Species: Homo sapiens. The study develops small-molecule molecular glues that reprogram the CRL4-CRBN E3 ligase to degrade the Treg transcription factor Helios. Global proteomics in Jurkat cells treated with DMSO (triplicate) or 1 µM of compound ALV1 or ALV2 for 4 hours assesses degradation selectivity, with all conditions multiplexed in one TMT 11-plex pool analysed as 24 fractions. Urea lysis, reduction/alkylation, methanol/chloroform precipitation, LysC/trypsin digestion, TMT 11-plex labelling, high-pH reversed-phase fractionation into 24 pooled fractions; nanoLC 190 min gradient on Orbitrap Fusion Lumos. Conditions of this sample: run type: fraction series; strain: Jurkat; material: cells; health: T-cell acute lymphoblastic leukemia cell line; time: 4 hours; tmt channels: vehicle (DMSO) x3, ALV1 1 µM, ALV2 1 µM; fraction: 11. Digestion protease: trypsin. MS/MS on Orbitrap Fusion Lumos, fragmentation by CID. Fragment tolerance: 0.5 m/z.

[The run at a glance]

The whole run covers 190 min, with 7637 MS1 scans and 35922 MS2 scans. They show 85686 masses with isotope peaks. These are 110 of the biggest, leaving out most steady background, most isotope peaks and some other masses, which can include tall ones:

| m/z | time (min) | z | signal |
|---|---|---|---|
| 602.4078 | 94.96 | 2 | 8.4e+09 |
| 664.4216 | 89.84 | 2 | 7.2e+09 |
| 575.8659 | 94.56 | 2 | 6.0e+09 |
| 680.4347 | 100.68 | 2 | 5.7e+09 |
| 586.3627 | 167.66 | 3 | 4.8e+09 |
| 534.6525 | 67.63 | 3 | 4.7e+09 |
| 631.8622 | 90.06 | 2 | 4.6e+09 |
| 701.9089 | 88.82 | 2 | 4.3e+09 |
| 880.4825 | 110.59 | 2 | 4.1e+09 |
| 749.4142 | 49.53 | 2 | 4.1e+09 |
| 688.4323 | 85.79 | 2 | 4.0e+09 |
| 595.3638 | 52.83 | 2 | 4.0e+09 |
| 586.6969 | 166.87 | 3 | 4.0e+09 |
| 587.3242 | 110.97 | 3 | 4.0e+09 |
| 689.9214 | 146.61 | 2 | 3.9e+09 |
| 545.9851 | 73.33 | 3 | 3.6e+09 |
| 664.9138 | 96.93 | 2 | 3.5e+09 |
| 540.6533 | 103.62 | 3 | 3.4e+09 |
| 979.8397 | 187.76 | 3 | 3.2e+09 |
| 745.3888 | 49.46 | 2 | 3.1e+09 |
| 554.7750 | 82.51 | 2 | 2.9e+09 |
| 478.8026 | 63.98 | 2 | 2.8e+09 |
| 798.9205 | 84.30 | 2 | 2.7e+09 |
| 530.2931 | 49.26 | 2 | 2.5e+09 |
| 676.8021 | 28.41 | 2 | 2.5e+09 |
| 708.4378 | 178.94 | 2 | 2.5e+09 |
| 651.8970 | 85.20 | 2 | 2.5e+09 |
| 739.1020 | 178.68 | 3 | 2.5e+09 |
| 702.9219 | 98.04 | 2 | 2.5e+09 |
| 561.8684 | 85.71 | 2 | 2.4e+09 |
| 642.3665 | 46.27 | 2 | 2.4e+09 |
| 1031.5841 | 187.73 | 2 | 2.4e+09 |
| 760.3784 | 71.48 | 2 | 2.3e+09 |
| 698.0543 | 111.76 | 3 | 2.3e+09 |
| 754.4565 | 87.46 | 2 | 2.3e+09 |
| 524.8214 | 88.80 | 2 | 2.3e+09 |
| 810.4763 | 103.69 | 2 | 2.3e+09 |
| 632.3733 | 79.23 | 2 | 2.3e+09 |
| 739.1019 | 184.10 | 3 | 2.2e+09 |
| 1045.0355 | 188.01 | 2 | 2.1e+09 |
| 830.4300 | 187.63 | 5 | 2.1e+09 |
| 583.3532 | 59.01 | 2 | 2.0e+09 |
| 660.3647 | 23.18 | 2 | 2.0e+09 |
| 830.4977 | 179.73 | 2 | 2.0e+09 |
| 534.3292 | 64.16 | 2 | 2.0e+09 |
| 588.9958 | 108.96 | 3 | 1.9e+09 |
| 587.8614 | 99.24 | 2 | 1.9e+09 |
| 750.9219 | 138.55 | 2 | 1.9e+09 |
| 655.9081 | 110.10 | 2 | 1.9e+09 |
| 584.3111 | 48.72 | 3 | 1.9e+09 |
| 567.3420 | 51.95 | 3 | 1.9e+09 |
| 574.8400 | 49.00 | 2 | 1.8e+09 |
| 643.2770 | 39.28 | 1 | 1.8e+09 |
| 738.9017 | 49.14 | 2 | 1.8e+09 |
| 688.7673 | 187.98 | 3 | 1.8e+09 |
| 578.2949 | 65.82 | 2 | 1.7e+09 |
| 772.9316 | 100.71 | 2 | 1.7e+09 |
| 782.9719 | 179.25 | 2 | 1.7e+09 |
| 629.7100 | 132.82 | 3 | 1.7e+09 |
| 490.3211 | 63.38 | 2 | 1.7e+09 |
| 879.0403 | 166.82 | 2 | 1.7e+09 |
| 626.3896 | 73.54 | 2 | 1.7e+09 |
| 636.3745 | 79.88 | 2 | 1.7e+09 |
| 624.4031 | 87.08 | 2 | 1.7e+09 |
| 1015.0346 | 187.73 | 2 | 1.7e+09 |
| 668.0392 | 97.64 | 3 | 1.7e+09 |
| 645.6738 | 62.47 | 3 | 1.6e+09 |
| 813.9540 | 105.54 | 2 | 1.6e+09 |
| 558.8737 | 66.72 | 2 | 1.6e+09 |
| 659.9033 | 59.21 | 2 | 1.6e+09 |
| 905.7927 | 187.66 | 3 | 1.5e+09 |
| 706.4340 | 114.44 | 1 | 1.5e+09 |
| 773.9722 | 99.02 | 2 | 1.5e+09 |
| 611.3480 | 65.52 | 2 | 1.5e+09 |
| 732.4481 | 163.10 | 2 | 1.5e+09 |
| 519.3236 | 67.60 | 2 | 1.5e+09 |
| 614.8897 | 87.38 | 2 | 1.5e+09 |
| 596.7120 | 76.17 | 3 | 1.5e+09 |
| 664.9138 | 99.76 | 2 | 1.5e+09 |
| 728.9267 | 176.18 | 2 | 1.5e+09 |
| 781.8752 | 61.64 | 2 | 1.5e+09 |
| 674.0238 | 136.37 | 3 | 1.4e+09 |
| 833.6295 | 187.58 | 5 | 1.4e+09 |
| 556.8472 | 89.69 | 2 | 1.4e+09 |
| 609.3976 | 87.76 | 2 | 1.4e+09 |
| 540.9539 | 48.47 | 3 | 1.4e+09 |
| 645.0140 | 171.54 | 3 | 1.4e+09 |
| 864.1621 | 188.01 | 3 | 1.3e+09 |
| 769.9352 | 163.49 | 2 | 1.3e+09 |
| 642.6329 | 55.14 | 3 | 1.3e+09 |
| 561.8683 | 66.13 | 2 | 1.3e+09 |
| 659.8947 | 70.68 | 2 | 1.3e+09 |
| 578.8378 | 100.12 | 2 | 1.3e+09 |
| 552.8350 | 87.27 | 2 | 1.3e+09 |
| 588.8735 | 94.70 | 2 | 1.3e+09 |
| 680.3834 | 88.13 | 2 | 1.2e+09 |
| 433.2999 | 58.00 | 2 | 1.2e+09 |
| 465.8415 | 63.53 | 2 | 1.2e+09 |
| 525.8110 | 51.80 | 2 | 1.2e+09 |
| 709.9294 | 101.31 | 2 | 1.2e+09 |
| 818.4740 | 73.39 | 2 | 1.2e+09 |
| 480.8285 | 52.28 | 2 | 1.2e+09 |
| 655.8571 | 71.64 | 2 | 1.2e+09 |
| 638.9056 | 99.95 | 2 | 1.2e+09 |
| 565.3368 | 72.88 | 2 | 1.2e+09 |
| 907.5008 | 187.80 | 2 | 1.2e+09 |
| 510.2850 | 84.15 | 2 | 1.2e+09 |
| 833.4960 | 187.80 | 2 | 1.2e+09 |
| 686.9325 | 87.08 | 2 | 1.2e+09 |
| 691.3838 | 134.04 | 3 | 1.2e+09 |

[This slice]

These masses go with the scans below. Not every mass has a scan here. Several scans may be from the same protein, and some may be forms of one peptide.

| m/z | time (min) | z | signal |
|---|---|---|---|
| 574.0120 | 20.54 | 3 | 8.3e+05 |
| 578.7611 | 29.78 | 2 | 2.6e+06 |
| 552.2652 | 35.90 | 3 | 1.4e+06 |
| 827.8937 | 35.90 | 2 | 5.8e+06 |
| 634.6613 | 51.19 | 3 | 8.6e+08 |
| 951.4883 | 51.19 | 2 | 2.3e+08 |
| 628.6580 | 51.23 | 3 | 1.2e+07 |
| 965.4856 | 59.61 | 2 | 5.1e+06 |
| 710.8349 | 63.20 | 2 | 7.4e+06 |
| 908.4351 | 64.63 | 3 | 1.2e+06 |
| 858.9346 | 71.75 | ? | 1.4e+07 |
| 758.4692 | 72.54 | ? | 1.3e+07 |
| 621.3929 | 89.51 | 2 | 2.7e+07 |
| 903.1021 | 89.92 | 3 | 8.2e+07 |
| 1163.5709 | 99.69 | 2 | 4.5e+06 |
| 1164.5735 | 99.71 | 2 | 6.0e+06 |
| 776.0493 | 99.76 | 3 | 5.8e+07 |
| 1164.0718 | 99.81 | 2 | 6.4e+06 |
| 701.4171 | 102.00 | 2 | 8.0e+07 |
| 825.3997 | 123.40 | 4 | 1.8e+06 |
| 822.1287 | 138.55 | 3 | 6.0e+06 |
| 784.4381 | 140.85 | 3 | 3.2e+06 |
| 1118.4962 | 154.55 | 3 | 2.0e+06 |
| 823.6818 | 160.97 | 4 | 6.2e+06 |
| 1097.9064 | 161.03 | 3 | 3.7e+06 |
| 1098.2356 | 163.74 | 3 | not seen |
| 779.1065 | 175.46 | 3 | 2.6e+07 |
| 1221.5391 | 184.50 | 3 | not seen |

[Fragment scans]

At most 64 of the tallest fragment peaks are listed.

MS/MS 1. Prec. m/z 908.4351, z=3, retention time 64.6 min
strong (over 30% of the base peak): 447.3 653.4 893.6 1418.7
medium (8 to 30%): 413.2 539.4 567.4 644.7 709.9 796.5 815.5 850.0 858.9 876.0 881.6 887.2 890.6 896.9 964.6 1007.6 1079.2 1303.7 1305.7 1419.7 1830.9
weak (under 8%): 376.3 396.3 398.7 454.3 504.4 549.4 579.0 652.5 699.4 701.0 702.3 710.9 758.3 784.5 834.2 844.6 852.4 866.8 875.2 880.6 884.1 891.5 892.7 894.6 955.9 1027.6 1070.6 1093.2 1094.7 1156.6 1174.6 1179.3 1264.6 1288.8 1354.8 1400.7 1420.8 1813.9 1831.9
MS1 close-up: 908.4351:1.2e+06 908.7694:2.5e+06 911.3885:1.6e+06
Proposed sequence: [+229.1629]-HSIPSEM[+15.9949]EFDPNSNPPC[+57.0215]YK[+229.1629]
ID confidence: near certain
Explained peaks: {"893.6": "y5", "1418.7": "b10", "447.3": "y5++", "653.4": "y9++", "709.9": "b10++", "567.4": "b3", "796.5": "y4", "1830.9": "b14", "1303.7": "b9", "1079.2": "y16++", "1305.7": "y9", "1007.6": "y6", "858.9": "b13++", "1419.7": "b10 isotope", "815.5": "b12++", "539.4": "y2", "964.6": "b15++", "850.0": "b13-H2O++", "549.4": "b3-H2O", "894.6": "y5 isotope", "1174.6": "b18++", "880.6": "b6", "1094.7": "y7", "701.0": "b10-H2O++", "454.3": "b2", "1156.6": "b8", "579.0": "b8++", "699.4": "y3", "398.7": "y4++", "652.5": "b9++", "504.4": "y6++", "1093.2": "b17++", "1027.6": "b7", "1831.9": "b14 isotope", "1179.3": "y18++", "1400.7": "b10-H2O", "1813.9": "b14-NH3", "784.5": "y11++"}

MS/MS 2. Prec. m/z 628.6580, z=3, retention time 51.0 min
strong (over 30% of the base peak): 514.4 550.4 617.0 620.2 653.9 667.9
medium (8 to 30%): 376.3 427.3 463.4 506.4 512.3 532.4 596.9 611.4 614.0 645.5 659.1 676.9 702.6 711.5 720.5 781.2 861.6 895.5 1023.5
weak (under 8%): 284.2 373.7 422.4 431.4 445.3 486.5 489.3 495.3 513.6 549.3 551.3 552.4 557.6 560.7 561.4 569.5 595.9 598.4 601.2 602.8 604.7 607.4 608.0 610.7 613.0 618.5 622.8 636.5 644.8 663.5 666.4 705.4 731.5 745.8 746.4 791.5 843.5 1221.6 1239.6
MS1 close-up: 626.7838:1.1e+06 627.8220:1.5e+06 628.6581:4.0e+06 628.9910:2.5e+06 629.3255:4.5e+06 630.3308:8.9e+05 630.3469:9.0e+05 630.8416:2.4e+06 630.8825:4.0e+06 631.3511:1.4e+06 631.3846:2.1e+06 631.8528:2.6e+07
Proposed sequence: [+229.1629]-YIC[+57.0215]DNQDT[-18.0106]ISSK[+229.1629]
ID confidence: toss-up
Other candidates: [+229.1629]-YIC[+57.0215]DNQDTIS[-18.0106]SK[+229.1629] [long shot]; [+229.1629]-YIC[+57.0215]DNQD[-18.0106]TISSK[+229.1629] [long shot]; [+229.1629]-YIC[+57.0215]DNQDTISS[-18.0106]K[+229.1629] [long shot]
Positional isomers that this scan does not fully resolve.
Explained peaks (top candidate): {"667.9": "b9++", "550.4": "y3", "611.4": "b8++", "711.5": "b10++", "463.4": "y2", "645.5": "y4-H2O", "659.1": "b9-H2O++", "532.4": "y3-H2O", "376.3": "y1", "512.3": "b6++", "861.6": "y6", "702.6": "b10-H2O++", "895.5": "b5", "506.4": "b2", "1023.5": "b6", "666.4": "b3", "445.3": "y2-H2O", "431.4": "y6++", "495.3": "y7++", "663.5": "y4", "1221.6": "b8", "552.4": "y8++", "551.3": "y3 isotope", "373.7": "y5++", "843.5": "y6-H2O"}

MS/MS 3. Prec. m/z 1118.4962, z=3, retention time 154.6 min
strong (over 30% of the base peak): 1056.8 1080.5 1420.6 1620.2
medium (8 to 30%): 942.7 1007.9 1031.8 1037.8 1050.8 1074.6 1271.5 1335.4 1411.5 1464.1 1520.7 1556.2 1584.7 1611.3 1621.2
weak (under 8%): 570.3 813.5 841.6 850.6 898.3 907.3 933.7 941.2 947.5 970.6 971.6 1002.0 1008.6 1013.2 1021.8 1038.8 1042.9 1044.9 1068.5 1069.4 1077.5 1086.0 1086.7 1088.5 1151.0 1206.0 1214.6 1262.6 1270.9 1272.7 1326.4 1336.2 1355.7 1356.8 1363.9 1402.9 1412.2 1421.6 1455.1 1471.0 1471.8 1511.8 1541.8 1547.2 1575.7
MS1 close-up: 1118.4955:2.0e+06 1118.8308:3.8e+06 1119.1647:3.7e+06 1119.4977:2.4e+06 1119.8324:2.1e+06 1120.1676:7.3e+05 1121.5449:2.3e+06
Proposed sequence: DSGC[+57.0215]FEGSESGRDDAELAGTEEQLQGLSLAGAP
ID confidence: very likely
Explained peaks: {"1420.6": "b27++", "942.7": "b18++", "1335.4": "b25++", "1464.1": "b28++", "1411.5": "b27-H2O++ or b27-NH3++", "1086.0": "b21++", "1214.6": "b23++", "813.5": "y9", "1541.8": "y16"}

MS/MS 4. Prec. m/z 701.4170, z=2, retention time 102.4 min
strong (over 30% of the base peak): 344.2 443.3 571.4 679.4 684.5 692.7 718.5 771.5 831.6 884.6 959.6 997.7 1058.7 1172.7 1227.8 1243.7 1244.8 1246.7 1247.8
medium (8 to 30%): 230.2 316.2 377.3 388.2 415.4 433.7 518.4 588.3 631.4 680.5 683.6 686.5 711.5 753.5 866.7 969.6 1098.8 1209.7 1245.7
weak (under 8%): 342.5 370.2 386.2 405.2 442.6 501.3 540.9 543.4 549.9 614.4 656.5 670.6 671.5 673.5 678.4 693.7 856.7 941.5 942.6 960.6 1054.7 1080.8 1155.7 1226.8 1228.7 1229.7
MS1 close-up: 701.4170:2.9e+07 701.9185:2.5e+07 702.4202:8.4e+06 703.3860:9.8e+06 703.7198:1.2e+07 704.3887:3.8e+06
Proposed sequence: [+229.1629]-NVQLSLLTER
ID confidence: near certain
Explained peaks: {"692.7": "precursor-H2O++", "959.6": "y8", "997.7": "b7", "884.6": "b6", "571.4": "b3", "1058.7": "y9", "344.2": "b1", "684.5": "b4", "771.5": "b5", "831.6": "y7", "1227.8": "b9", "443.3": "b2", "718.5": "y6", "1209.7": "b9-H2O", "415.4": "a2", "753.5": "b5-H2O", "1098.8": "b8", "866.7": "b6-H2O", "388.2": "y3-NH3", "518.4": "y4", "631.4": "y5", "316.2": "a1", "1080.8": "b8-H2O", "405.2": "y3", "501.3": "y4-NH3", "656.5": "a4", "941.5": "y8-H2O", "856.7": "a6", "543.4": "a3", "614.4": "y5-NH3", "1228.7": "b9 isotope", "960.6": "y8 isotope"}

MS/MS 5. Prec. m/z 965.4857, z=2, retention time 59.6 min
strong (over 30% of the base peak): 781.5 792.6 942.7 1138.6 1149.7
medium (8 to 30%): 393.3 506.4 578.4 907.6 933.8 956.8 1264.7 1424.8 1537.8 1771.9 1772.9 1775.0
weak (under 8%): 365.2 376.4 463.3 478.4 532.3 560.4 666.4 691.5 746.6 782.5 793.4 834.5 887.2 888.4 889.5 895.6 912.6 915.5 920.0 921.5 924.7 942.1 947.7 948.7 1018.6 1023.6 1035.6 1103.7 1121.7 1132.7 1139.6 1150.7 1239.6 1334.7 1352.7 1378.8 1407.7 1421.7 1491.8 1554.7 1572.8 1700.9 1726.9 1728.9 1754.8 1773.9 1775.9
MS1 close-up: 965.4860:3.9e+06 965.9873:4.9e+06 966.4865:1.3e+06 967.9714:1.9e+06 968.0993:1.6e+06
Proposed sequence: [+229.1629]-YIC[+57.0215]DNQDTIS[+27.9949]SK[+229.1629]
ID confidence: likely
Other candidates: [+229.1629]-YIC[+57.0215]DNQDTISS[+27.9949]K[+229.1629] [long shot]
Positional isomers that this scan does not fully resolve.
Explained peaks (top candidate): {"781.5": "b4", "1149.7": "y8", "1138.6": "b7", "792.6": "y5", "1424.8": "y10", "956.8": "precursor-H2O++", "1537.8": "y11", "393.3": "b1", "506.4": "b2", "578.4": "y3", "1264.7": "y9", "907.6": "y6", "1352.7": "b9", "895.6": "b5", "1239.6": "b8", "1023.6": "b6", "666.4": "b3", "691.5": "y4", "1035.6": "y7", "365.2": "a1", "1132.7": "y8-NH3", "560.4": "y3-H2O", "1407.7": "y10-NH3", "1334.7": "b9-H2O", "376.4": "y1", "463.3": "y2", "1150.7": "y8 isotope", "478.4": "a2", "889.5": "y6-H2O", "1139.6": "b7 isotope", "782.5": "b4 isotope", "793.4": "y5 isotope", "1018.6": "y7-NH3", "1554.7": "b11"}

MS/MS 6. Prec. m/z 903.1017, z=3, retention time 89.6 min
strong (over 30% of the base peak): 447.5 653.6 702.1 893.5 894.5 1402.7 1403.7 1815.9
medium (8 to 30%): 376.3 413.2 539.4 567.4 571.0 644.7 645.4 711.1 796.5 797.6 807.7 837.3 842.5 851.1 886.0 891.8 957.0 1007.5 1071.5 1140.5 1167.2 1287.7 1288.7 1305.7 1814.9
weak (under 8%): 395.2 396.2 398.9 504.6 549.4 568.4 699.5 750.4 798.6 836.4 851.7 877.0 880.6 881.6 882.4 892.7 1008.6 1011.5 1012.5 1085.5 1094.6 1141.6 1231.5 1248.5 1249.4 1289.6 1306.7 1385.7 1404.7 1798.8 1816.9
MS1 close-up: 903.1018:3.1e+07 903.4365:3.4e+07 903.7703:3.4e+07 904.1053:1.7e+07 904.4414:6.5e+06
Against scan 1, this peptide measures about 16.00 Da lighter. The peaks in common include that scan's y4, y4++, y5, y5++, y6, y7, y9 and y9++. Moved by the same mass, divided by the ion's charge: scan 1's b7 to 1011.5, b8 to 1140.5, b8++ to 571.0, b9 to 1287.7, b10 to 1402.7.
Proposed sequence: [+229.1629]-HSIPSEMEFDPNSNPPC[+57.0215]YK[+229.1629]
ID confidence: near certain
Explained peaks: {"447.5": "y5++", "893.5": "y5", "653.6": "y9++", "1403.7": "y10-NH3", "1402.7": "b10", "894.5": "y5 isotope", "702.1": "b10++", "796.5": "y4", "567.4": "b3", "644.7": "b9++ or y9-H2O++", "1288.7": "y9-NH3", "851.1": "b13++", "1814.9": "b14", "1287.7": "b9", "807.7": "b12++", "539.4": "y2", "1305.7": "y9", "711.1": "y10++", "571.0": "b8++", "797.6": "y4 isotope", "1007.5": "y6", "376.3": "y1", "1140.5": "b8", "1306.7": "y9 isotope", "398.9": "y4++", "568.4": "b3 isotope", "1404.7": "y10-NH3 isotope", "1141.6": "b8 isotope", "750.4": "b11++", "549.4": "b3-H2O", "880.6": "b6", "699.5": "y3", "1289.6": "y9-NH3 isotope", "1094.6": "y7", "1011.5": "b7"}

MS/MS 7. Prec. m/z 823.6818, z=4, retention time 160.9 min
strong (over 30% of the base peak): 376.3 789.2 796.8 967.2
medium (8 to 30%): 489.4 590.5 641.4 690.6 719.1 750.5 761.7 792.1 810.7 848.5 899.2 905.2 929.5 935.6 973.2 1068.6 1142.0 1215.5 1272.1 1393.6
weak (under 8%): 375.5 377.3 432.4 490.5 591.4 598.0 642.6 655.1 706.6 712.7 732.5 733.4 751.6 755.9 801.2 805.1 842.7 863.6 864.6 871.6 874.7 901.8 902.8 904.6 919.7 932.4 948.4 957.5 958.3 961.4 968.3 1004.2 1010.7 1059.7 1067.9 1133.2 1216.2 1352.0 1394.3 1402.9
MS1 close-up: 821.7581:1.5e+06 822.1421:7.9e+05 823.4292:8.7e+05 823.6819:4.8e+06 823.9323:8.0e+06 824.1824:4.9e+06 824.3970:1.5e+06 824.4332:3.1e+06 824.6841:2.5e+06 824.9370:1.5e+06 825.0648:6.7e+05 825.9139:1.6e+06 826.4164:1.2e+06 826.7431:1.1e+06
Proposed sequence: [+229.1629]-HVGPGVLSM[+15.9949]ANAGPNTNGSQFFIC[+57.0215]TIK[+229.1629]
ID confidence: near certain
Explained peaks: {"376.3": "y1", "1215.5": "b22++", "1142.0": "b21++", "1272.1": "b23++", "750.5": "y4", "690.6": "b12++", "489.4": "y2", "590.5": "y3", "1393.6": "b25-H2O++ or b25-NH3++", "719.1": "b13++", "863.6": "y5", "377.3": "y1 isotope", "751.6": "y4 isotope", "655.1": "b11++", "732.5": "y4-H2O", "591.4": "y3 isotope", "490.5": "y2 isotope", "1010.7": "y6", "432.4": "y5++", "598.0": "b10++", "864.6": "y5 isotope", "733.4": "y4-H2O isotope"}

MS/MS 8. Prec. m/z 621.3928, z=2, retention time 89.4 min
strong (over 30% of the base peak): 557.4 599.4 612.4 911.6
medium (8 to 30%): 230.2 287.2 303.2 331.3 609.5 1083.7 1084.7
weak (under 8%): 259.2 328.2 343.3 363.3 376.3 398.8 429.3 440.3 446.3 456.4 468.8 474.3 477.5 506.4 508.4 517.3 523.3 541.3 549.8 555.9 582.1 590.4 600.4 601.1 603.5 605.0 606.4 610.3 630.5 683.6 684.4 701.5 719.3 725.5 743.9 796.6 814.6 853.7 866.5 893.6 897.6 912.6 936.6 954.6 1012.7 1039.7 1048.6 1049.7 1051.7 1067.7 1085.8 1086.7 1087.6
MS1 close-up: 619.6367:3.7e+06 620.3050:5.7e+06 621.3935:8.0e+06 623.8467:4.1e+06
Proposed sequence: [+229.1629]-TPIALATGIR
ID confidence: near certain
Explained peaks: {"911.6": "y9", "331.3": "b1", "303.2": "a1", "954.6": "b8", "725.5": "b5", "1067.7": "b9", "912.6": "y9 isotope", "701.5": "y7", "897.6": "b7", "684.4": "y7-NH3", "541.3": "b3", "630.5": "y6", "517.3": "y5", "523.3": "b3-H2O", "429.3": "y4-NH3", "446.3": "y4", "936.6": "b8-H2O"}

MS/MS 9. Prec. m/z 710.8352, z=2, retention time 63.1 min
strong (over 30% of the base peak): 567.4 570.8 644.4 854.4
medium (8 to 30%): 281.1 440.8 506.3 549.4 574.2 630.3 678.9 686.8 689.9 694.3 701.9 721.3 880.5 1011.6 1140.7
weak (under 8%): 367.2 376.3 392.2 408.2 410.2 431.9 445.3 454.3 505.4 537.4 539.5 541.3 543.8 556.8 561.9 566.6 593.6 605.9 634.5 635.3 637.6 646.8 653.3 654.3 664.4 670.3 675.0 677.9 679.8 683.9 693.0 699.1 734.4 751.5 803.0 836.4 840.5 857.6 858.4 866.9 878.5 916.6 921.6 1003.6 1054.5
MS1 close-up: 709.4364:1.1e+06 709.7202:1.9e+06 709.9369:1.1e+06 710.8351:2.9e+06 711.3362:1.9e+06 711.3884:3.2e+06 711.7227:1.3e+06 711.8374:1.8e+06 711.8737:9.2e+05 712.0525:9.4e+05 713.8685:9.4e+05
Compared with scan 6, this peptide measures about 1286.63 Da lighter. Recurring here: that scan's b3, b6, b7, b8 and b8++.
Proposed sequence: [+229.1629]-HSIPSEMEFD
ID confidence: near certain
Explained peaks: {"570.8": "b8++", "567.4": "b3", "854.4": "y7", "644.4": "b9++", "1140.7": "b8", "880.5": "b6", "1011.6": "b7", "701.9": "precursor-H2O++", "549.4": "b3-H2O", "440.8": "b6++", "506.3": "b7++", "281.1": "y2", "751.5": "b5", "541.3": "y4", "454.3": "b2", "836.4": "y7-H2O", "539.5": "a3", "664.4": "b4", "410.2": "y3", "670.3": "y5", "392.2": "y3-H2O", "1054.5": "y9"}

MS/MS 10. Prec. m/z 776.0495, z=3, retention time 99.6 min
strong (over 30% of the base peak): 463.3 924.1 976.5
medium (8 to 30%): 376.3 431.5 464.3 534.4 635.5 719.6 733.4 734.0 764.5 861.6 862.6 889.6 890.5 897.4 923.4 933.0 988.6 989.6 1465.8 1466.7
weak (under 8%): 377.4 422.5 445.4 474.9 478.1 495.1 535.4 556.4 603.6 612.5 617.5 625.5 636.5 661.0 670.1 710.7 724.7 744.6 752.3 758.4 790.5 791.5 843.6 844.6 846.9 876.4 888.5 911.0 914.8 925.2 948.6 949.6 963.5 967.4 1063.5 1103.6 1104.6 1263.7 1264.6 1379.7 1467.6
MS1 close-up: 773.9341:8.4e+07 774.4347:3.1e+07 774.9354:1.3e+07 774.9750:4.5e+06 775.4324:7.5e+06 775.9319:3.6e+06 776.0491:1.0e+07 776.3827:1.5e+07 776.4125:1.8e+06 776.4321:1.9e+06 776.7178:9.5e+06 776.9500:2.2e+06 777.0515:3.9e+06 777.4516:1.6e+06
Proposed sequence: [+229.1629]-YYYAVVDC[+57.0215]DSPETASK[+229.1629]
ID confidence: near certain
Explained peaks: {"463.3": "y2", "376.3": "y1", "988.6": "b6", "431.5": "y6++", "861.6": "y6", "923.4": "b14-H2O++", "764.5": "y5", "889.6": "b5", "534.4": "y3", "464.3": "y2 isotope", "897.4": "b13++", "733.4": "b10++", "862.6": "y6 isotope", "635.5": "y4", "1465.8": "b10", "719.6": "y11++", "890.5": "b5 isotope", "670.1": "y10++", "474.9": "y7++", "1103.6": "b7", "636.5": "y4 isotope", "790.5": "b4", "535.4": "y3 isotope", "377.4": "y1 isotope", "612.5": "y9++", "948.6": "y7", "843.6": "y6-H2O", "1263.7": "b8", "1063.5": "y8", "556.4": "b2", "617.5": "y4-H2O", "1264.6": "b8 isotope"}

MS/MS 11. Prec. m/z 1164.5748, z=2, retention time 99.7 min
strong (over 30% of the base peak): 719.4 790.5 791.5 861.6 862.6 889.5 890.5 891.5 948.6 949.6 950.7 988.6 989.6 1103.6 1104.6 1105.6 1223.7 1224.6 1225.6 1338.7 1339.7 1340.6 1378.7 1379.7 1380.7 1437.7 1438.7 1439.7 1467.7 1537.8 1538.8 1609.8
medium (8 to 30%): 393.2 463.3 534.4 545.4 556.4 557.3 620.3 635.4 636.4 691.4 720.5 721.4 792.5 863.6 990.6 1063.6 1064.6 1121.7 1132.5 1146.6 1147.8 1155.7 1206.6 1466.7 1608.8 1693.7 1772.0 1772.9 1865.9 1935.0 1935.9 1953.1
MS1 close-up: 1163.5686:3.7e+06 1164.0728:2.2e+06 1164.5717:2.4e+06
Proposed sequence: [+229.1629]-YYYAVVDC[+57.0215]DSPETASK[+229.1629] picked at isotope +2
ID confidence: near certain
Explained peaks: {"948.6": "y7", "1103.6": "b7", "889.5": "b5", "790.5": "b4", "861.6": "y6", "1223.7": "y9", "988.6": "b6", "719.4": "b3", "1378.7": "b9", "1338.7": "y10", "1437.7": "y11", "556.4": "b2", "635.4": "y4", "463.3": "y2", "1063.6": "y8", "393.2": "b1", "1064.6": "y8 isotope", "534.4": "y3", "691.4": "a3", "1206.6": "y9-NH3"}

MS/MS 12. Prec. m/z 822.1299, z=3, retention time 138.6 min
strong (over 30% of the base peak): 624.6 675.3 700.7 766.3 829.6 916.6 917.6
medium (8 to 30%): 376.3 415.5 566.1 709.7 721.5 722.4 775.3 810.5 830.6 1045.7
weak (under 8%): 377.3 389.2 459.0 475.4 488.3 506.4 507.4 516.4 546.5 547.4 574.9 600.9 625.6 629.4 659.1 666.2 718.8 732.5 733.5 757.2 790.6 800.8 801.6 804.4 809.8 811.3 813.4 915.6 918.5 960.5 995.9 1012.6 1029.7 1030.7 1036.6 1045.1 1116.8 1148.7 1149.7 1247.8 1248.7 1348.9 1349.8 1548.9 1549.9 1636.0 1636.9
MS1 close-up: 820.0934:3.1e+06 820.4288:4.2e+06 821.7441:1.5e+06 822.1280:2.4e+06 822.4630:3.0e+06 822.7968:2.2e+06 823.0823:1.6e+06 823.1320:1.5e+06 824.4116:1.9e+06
Proposed sequence: [+229.1629]-YISQPGSSVVTSLSPGEAVK[+229.1629]
ID confidence: near certain
Explained peaks: {"766.3": "b13-H2O++", "916.6": "y7", "829.6": "y6", "917.6": "y7 isotope", "675.3": "b11++", "624.6": "b10++", "709.7": "b12-H2O++", "830.6": "y6 isotope", "376.3": "y1", "721.5": "b4", "415.5": "y6++", "775.3": "b13++", "546.5": "y3", "475.4": "y2", "1029.7": "y8", "1148.7": "b9", "1247.8": "b10", "732.5": "y5", "459.0": "y7++", "1149.7": "b9 isotope", "1636.0": "b14", "1030.7": "y8 isotope", "506.4": "b2", "1348.9": "b11", "1349.8": "b11 isotope", "377.3": "y1 isotope", "1548.9": "b13", "1045.1": "b19++", "733.5": "y5 isotope", "659.1": "y11++", "1116.8": "y9", "547.4": "y3 isotope"}

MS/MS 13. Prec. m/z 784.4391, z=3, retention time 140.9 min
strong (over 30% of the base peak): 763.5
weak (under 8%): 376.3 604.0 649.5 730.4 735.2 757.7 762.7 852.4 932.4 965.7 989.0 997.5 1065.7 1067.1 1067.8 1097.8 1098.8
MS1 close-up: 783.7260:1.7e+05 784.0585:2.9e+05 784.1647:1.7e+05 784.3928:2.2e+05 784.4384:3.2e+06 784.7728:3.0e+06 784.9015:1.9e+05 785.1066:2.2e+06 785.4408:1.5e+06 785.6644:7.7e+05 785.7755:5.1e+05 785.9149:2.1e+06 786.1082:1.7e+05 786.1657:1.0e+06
Proposed sequence: [+229.1629]-EINLRPQM[+15.9949]SQFLC[+57.0215]LK[+229.1629]
ID confidence: very likely
Explained peaks: {"997.5": "y14++", "762.7": "y4"}

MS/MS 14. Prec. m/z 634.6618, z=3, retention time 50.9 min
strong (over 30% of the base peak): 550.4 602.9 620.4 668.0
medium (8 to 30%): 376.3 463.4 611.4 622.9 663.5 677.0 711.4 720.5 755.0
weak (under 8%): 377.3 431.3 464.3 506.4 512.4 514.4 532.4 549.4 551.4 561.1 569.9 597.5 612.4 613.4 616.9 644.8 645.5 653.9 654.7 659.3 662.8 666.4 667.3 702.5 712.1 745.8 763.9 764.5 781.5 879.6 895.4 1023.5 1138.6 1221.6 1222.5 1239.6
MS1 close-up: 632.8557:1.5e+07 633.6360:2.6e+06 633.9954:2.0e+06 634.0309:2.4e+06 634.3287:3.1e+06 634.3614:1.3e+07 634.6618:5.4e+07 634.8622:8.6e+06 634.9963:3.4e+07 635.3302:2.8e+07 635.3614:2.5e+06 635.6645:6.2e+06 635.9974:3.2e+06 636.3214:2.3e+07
Proposed sequence: [+229.1629]-YIC[+57.0215]DNQDTISSK[+229.1629]
ID confidence: near certain
Explained peaks: {"668.0": "b9-H2O++", "550.4": "y3", "620.4": "b8++", "677.0": "b9++", "720.5": "b10++", "611.4": "b8-H2O++", "463.4": "y2", "376.3": "y1", "755.0": "b11-H2O++", "711.4": "b10-H2O++", "663.5": "y4", "512.4": "b6++", "1221.6": "b8-H2O", "551.4": "y3 isotope", "763.9": "b11++", "764.5": "y5", "569.9": "b7++", "506.4": "b2", "1138.6": "b7", "1023.5": "b6", "532.4": "y3-H2O", "1239.6": "b8", "879.6": "y6", "666.4": "b3", "895.4": "b5", "464.3": "y2 isotope", "377.3": "y1 isotope", "781.5": "b4"}

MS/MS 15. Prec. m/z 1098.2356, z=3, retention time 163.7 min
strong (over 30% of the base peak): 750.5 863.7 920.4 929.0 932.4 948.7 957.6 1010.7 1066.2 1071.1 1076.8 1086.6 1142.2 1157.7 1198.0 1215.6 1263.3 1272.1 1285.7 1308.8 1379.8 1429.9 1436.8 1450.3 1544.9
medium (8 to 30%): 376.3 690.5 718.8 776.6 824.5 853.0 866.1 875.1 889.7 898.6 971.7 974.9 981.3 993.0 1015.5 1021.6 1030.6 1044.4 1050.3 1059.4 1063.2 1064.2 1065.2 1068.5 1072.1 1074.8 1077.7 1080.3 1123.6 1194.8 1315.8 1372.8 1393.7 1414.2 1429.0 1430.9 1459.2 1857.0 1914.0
Relative to scan 7, the neutral mass is about 0.99 Da heavier. Recurring here: that scan's b13++, b21++, b22++, b23++, y1, y4, y5 and y6.
Proposed sequence: [+229.1629]-HVGPGVLSM[+15.9949]ANAGPNTN[+0.9840]GSQFFIC[+57.0215]TIK[+229.1629]
ID confidence: near certain
Explained peaks: {"1429.9": "y10", "957.6": "y15++", "932.4": "b17++", "1379.8": "b12", "1544.9": "y11", "929.0": "y14++", "750.5": "y4", "1010.7": "y6", "1272.1": "b23++", "1215.6": "b22++", "1436.8": "b13", "1308.8": "b11 or y22++", "1142.2": "b21++", "863.7": "y5", "1157.7": "y7", "1450.3": "b26-H2O++", "1263.3": "b23-H2O++", "1285.7": "y8", "993.0": "y16++", "1068.5": "b20++", "376.3": "y1", "1414.2": "y25++", "889.7": "b7", "1194.8": "b10", "1857.0": "y14", "690.5": "b12++", "875.1": "b16++", "1459.2": "b26++", "1372.8": "y9", "718.8": "b13++", "1123.6": "b9", "776.6": "b6", "1393.7": "b25-H2O++", "1430.9": "y10 isotope", "866.1": "b16-H2O++", "1050.3": "y17++", "824.5": "b15++", "1914.0": "y15"}

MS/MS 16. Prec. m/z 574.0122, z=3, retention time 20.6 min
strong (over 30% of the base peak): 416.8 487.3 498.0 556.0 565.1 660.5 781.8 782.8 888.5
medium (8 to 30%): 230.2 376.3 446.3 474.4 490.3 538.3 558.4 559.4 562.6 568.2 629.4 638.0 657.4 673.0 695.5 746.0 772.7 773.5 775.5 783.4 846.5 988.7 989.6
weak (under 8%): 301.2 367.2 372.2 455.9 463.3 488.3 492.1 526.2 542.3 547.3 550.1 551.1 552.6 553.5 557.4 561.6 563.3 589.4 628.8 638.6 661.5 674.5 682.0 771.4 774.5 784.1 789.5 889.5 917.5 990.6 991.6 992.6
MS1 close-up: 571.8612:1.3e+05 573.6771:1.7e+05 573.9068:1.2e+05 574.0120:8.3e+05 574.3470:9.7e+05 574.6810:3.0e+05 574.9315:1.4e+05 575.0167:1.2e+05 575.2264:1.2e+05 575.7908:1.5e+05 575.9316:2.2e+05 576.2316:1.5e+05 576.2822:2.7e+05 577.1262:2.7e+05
Proposed sequence: [+229.1629]-TDQAQDVK[+229.1629]K[+229.1629]
ID confidence: near certain
Explained peaks: {"416.8": "y3++", "888.5": "b6", "565.1": "y6-H2O++", "638.0": "y7++", "446.3": "b2", "568.2": "precursor-H2O+++", "376.3": "y1", "773.5": "b5", "673.0": "b8++", "538.3": "y5++", "695.5": "y8++", "474.4": "y4++", "774.5": "b5 isotope", "557.4": "b3-NH3", "889.5": "b6 isotope"}

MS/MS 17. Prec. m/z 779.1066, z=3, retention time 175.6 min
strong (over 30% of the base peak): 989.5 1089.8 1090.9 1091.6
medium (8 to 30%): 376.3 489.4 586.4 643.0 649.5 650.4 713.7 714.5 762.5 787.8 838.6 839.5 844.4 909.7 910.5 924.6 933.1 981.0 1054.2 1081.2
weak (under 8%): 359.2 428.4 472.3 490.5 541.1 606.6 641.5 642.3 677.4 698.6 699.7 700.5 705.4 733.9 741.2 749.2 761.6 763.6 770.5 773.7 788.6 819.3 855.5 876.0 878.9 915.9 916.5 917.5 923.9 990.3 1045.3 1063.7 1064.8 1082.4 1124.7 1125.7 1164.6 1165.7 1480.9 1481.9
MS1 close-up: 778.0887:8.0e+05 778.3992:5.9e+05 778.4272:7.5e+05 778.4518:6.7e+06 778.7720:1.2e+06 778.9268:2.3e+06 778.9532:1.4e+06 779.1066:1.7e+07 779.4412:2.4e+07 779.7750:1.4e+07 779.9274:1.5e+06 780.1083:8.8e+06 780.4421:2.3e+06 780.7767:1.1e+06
Proposed sequence: [+229.1629]-EINLRPQMSQFLC[+57.0215]LK[+229.1629]
ID confidence: near certain
Explained peaks: {"989.5": "y14++", "649.5": "y3", "844.4": "b12++", "762.5": "y4", "787.8": "b11++", "376.3": "y1", "489.4": "y2", "838.6": "b5-NH3", "650.4": "y3 isotope", "713.7": "b10++", "586.4": "b3", "909.7": "y5", "428.4": "b5++", "763.6": "y4 isotope", "359.2": "b1", "1063.7": "b7-NH3", "1124.7": "y7", "490.5": "y2 isotope", "855.5": "b5", "1480.9": "y10", "1125.7": "y7 isotope", "472.3": "b2", "1064.8": "b7-NH3 isotope", "606.6": "b8++"}

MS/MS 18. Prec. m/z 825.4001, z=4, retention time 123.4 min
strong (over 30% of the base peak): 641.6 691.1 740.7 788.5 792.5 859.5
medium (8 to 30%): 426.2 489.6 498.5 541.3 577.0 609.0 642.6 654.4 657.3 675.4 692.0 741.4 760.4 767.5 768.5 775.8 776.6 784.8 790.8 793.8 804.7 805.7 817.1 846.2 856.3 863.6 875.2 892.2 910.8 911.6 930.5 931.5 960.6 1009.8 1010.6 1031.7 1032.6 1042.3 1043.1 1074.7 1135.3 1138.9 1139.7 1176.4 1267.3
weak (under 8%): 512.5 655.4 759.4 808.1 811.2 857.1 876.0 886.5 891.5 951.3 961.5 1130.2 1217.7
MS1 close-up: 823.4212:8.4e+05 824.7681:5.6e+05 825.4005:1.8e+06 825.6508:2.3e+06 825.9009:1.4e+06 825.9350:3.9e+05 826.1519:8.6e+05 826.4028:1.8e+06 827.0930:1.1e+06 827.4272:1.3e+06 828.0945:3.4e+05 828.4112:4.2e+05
Proposed sequence: [+229.1629]-LDVTGNGHEEVVAC[+57.0215]AWDGQTYIIDHNR
ID confidence: near certain
Explained peaks: {"691.1": "b11++", "740.7": "b12++", "641.6": "b10++", "577.0": "b9++", "1042.3": "b17++ or b26+++", "654.4": "y5", "767.5": "y6", "609.0": "y10++", "910.8": "y15++", "930.5": "y7", "541.3": "y4", "426.2": "y3", "1031.7": "y8", "856.3": "b14++ or y22-H2O+++", "1138.9": "y19++", "1009.8": "y17++", "768.5": "y6 isotope", "875.2": "y14++", "512.5": "b8++", "655.4": "y5 isotope", "886.5": "b7", "891.5": "b15++"}

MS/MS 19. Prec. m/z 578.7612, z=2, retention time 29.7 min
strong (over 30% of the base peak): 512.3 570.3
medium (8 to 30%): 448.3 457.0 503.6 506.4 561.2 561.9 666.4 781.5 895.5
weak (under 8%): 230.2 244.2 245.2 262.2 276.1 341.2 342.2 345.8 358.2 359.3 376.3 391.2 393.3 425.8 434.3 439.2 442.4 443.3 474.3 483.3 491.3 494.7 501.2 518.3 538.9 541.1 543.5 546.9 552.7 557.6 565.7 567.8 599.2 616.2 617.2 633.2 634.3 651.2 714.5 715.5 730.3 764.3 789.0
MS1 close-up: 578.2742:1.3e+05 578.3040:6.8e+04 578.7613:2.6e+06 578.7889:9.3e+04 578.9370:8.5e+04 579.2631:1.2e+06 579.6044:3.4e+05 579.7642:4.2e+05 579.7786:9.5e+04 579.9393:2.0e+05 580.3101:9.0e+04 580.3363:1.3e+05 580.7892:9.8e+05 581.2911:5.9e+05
Relative to scan 14, this peptide measures about 745.46 Da lighter. Recurring here: that scan's b2, b3, b4 and b5. Shifted by that mass: that scan's b7 to 393.3 (b1 here).
Proposed sequence: [+229.1629]-YIC[+57.0215]DNQD
ID confidence: near certain
Explained peaks: {"506.4": "b2", "666.4": "b3", "895.5": "b5", "781.5": "b4", "651.2": "y5", "393.3": "b1", "262.2": "y2", "634.3": "y5-NH3", "474.3": "y4-NH3", "244.2": "y2-H2O", "491.3": "y4", "376.3": "y3"}

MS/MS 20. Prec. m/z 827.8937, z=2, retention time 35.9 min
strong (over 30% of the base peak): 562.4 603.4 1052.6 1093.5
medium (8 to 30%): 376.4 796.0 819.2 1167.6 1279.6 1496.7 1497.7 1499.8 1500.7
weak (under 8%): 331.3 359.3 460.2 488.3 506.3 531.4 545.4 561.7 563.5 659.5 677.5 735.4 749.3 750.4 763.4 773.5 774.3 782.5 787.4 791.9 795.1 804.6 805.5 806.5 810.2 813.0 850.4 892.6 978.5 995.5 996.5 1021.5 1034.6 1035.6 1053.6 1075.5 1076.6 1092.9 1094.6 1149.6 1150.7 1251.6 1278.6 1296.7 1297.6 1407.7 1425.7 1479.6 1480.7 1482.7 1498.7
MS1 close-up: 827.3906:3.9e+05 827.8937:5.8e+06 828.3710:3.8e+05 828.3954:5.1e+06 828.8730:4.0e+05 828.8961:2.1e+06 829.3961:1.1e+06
Proposed sequence: [+229.1629]-EEDC[+57.0215]SQDWK[+229.1629]
ID confidence: near certain
Explained peaks: {"1093.5": "b7", "562.4": "y2", "603.4": "b3", "1052.6": "y6", "819.2": "precursor-H2O++", "1167.6": "y7", "1279.6": "b8", "376.4": "y1", "1296.7": "y8", "488.3": "b2", "1035.6": "y6-NH3", "359.3": "b1", "892.6": "y5", "978.5": "b6", "677.5": "y3", "763.4": "b4", "805.5": "y4", "1094.6": "b7 isotope", "1297.6": "y8 isotope", "850.4": "b5", "331.3": "a1", "1149.6": "y7-H2O", "460.2": "a2", "1053.6": "y6 isotope", "1075.5": "b7-H2O", "806.5": "y4 isotope", "563.5": "y2 isotope"}

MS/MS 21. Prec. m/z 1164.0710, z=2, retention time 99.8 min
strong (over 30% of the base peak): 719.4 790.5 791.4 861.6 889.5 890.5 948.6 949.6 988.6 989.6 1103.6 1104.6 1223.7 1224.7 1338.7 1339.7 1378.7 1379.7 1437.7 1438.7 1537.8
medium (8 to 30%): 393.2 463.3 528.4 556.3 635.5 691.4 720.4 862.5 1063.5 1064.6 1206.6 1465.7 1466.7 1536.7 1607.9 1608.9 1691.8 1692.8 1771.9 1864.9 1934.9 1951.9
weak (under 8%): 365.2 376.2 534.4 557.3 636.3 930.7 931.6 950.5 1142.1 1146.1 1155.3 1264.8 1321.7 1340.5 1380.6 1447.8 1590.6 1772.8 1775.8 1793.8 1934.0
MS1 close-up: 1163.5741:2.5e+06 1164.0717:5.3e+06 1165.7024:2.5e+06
Proposed sequence: [+229.1629]-YYYAVVDC[+57.0215]DSPETASK[+229.1629] picked at isotope +1
ID confidence: near certain
Explained peaks: {"948.6": "y7", "1103.6": "b7", "889.5": "b5", "1378.7": "b9", "1223.7": "y9", "790.5": "b4", "949.6": "y7 isotope", "861.6": "y6", "1338.7": "y10", "1437.7": "y11", "719.4": "b3", "791.4": "b4 isotope", "988.6": "b6", "862.5": "y6 isotope", "556.3": "b2", "1536.7": "y12", "463.3": "y2", "1465.7": "b10", "635.5": "y4", "1607.9": "y13", "393.2": "b1", "528.4": "a2", "1063.5": "y8", "1692.8": "b12 isotope", "1691.8": "b12", "1206.6": "y9-NH3", "691.4": "a3", "557.3": "b2 isotope", "1934.0": "y15", "534.4": "y3", "1321.7": "y10-NH3", "376.2": "y1", "365.2": "a1", "636.3": "y4 isotope", "1775.8": "b13-NH3", "1447.8": "b10-H2O"}

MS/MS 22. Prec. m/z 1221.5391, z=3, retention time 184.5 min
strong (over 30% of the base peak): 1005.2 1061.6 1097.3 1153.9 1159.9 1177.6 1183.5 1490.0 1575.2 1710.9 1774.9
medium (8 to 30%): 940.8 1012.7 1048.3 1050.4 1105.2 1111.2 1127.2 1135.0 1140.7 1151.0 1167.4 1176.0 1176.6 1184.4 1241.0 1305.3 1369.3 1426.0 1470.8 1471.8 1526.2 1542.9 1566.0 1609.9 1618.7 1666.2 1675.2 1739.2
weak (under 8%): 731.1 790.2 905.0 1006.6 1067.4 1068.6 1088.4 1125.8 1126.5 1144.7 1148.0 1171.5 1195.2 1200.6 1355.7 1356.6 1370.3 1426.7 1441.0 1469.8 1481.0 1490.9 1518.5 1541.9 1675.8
Proposed sequence: [+229.1629]-DSGC[+57.0215]FEGS[+79.9663]ESGRDDAELAGTEEQLQGLSLAGAP
ID confidence: long shot
Other candidates: [+229.1629]-DS[+79.9663]GC[+57.0215]FEGSESGRDDAELAGTEEQLQGLSLAGAP [long shot]; [+229.1629]-DSGC[+57.0215]FEGSES[+79.9663]GRDDAELAGTEEQLQGLSLAGAP [long shot]
Positional isomers that this scan does not fully resolve.
Explained peaks (top candidate): {"1097.3": "b18++", "1183.5": "y12", "1490.0": "b25++", "1061.6": "b17++", "1005.2": "b16++", "1739.2": "b31++", "1140.7": "y23-H2O++", "1675.2": "b29++", "1471.8": "y15 isotope", "1470.8": "y15", "940.8": "b15++", "1048.3": "b18-H3PO4++", "1305.3": "b22++", "1369.3": "b23++", "1176.0": "b20++", "1566.0": "b27-H2O++ or b27-NH3++", "1127.2": "b20-H3PO4++", "1241.0": "b21++", "1012.7": "b17-H3PO4++", "1184.4": "y12 isotope", "1542.9": "y16 isotope", "1541.9": "y16", "905.0": "b14++", "1441.0": "b25-H3PO4++"}

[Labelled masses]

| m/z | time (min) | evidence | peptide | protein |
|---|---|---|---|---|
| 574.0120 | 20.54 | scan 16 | [+229.1629]-TDQAQDVK[+229.1629]K[+229.1629] | SRP9 |
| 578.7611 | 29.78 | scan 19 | [+229.1629]-YIC[+57.0215]DNQD | ALB of Bos taurus, a contaminant |
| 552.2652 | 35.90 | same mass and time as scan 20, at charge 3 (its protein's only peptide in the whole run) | [+229.1629]-EEDC[+57.0215]SQDWK[+229.1629] | LSG1 (rests on one peptide) |
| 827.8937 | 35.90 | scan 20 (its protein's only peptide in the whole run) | [+229.1629]-EEDC[+57.0215]SQDWK[+229.1629] | LSG1 (rests on one peptide) |
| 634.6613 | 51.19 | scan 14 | [+229.1629]-YIC[+57.0215]DNQDTISSK[+229.1629] | ALB of Bos taurus, a contaminant |
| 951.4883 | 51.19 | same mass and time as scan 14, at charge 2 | [+229.1629]-YIC[+57.0215]DNQDTISSK[+229.1629] | ALB of Bos taurus, a contaminant |
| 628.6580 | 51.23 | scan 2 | [+229.1629]-YIC[+57.0215]DNQDT[-18.0106]ISSK[+229.1629] (site uncertain) | ALB of Bos taurus, a contaminant |
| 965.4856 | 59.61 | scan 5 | [+229.1629]-YIC[+57.0215]DNQDTIS[+27.9949]SK[+229.1629] (site uncertain) | ALB of Bos taurus, a contaminant |
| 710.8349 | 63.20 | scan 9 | [+229.1629]-HSIPSEMEFD | POLR2G |
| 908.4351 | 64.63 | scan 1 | [+229.1629]-HSIPSEM[+15.9949]EFDPNSNPPC[+57.0215]YK[+229.1629] | POLR2G |
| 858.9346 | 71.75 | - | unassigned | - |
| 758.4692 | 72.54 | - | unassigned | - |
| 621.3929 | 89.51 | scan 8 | [+229.1629]-TPIALATGIR | VAV3 |
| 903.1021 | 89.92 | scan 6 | [+229.1629]-HSIPSEMEFDPNSNPPC[+57.0215]YK[+229.1629] | POLR2G |
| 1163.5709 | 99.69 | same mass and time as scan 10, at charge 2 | [+229.1629]-YYYAVVDC[+57.0215]DSPETASK[+229.1629] | ESF1 |
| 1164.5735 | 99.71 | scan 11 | [+229.1629]-YYYAVVDC[+57.0215]DSPETASK[+229.1629] picked at isotope +2 | ESF1 |
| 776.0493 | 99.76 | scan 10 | [+229.1629]-YYYAVVDC[+57.0215]DSPETASK[+229.1629] | ESF1 |
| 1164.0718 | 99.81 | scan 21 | [+229.1629]-YYYAVVDC[+57.0215]DSPETASK[+229.1629] picked at isotope +1 | ESF1 |
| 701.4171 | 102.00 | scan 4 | [+229.1629]-NVQLSLLTER | MRE11 |
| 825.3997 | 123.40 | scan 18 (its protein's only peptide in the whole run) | [+229.1629]-LDVTGNGHEEVVAC[+57.0215]AWDGQTYIIDHNR | ITFG2 (rests on one peptide) |
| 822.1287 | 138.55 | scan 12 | [+229.1629]-YISQPGSSVVTSLSPGEAVK[+229.1629] | MRE11 |
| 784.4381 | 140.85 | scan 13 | [+229.1629]-EINLRPQM[+15.9949]SQFLC[+57.0215]LK[+229.1629] | VAV3 |
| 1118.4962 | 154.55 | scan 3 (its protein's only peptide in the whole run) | DSGC[+57.0215]FEGSESGRDDAELAGTEEQLQGLSLAGAP | SASH3 (rests on one peptide) |
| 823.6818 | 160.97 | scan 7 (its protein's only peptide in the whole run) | [+229.1629]-HVGPGVLSM[+15.9949]ANAGPNTNGSQFFIC[+57.0215]TIK[+229.1629] | PPIF (rests on one peptide) |
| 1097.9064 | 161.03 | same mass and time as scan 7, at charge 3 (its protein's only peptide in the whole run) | [+229.1629]-HVGPGVLSM[+15.9949]ANAGPNTNGSQFFIC[+57.0215]TIK[+229.1629] | PPIF (rests on one peptide) |
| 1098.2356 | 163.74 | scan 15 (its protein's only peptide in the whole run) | [+229.1629]-HVGPGVLSM[+15.9949]ANAGPNTN[+0.9840]GSQFFIC[+57.0215]TIK[+229.1629] | PPIF (rests on one peptide) |
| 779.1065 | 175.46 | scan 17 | [+229.1629]-EINLRPQMSQFLC[+57.0215]LK[+229.1629] | VAV3 |
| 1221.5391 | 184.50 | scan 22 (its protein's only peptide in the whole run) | [+229.1629]-DSGC[+57.0215]FEGS[+79.9663]ESGRDDAELAGTEEQLQGLSLAGAP (site uncertain) | SASH3 (rests on one peptide) |

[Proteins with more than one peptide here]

- Scans 1, 6 and 9: 2 peptides of DNA-directed RNA polymerase II subunit RPB7 (POLR2G, P62487). These scans cover residues 111-129 of its 172 residues.
- Scans 2, 5, 14 and 19: 2 peptides of Albumin (ALB, P02769, Bos taurus), a common contaminant. These scans cover residues 286-297 of its 607 residues.
- Scans 4 and 12: 2 peptides of Double-strand break repair protein MRE11 (MRE11, P49959). These scans cover residues 262-281 and 443-452 of its 708 residues.
- Scans 8, 13 and 17: 2 peptides of Guanine nucleotide exchange factor VAV3 (VAV3, Q9UKW4). These scans cover residues 59-73 and 118-127 of its 847 residues.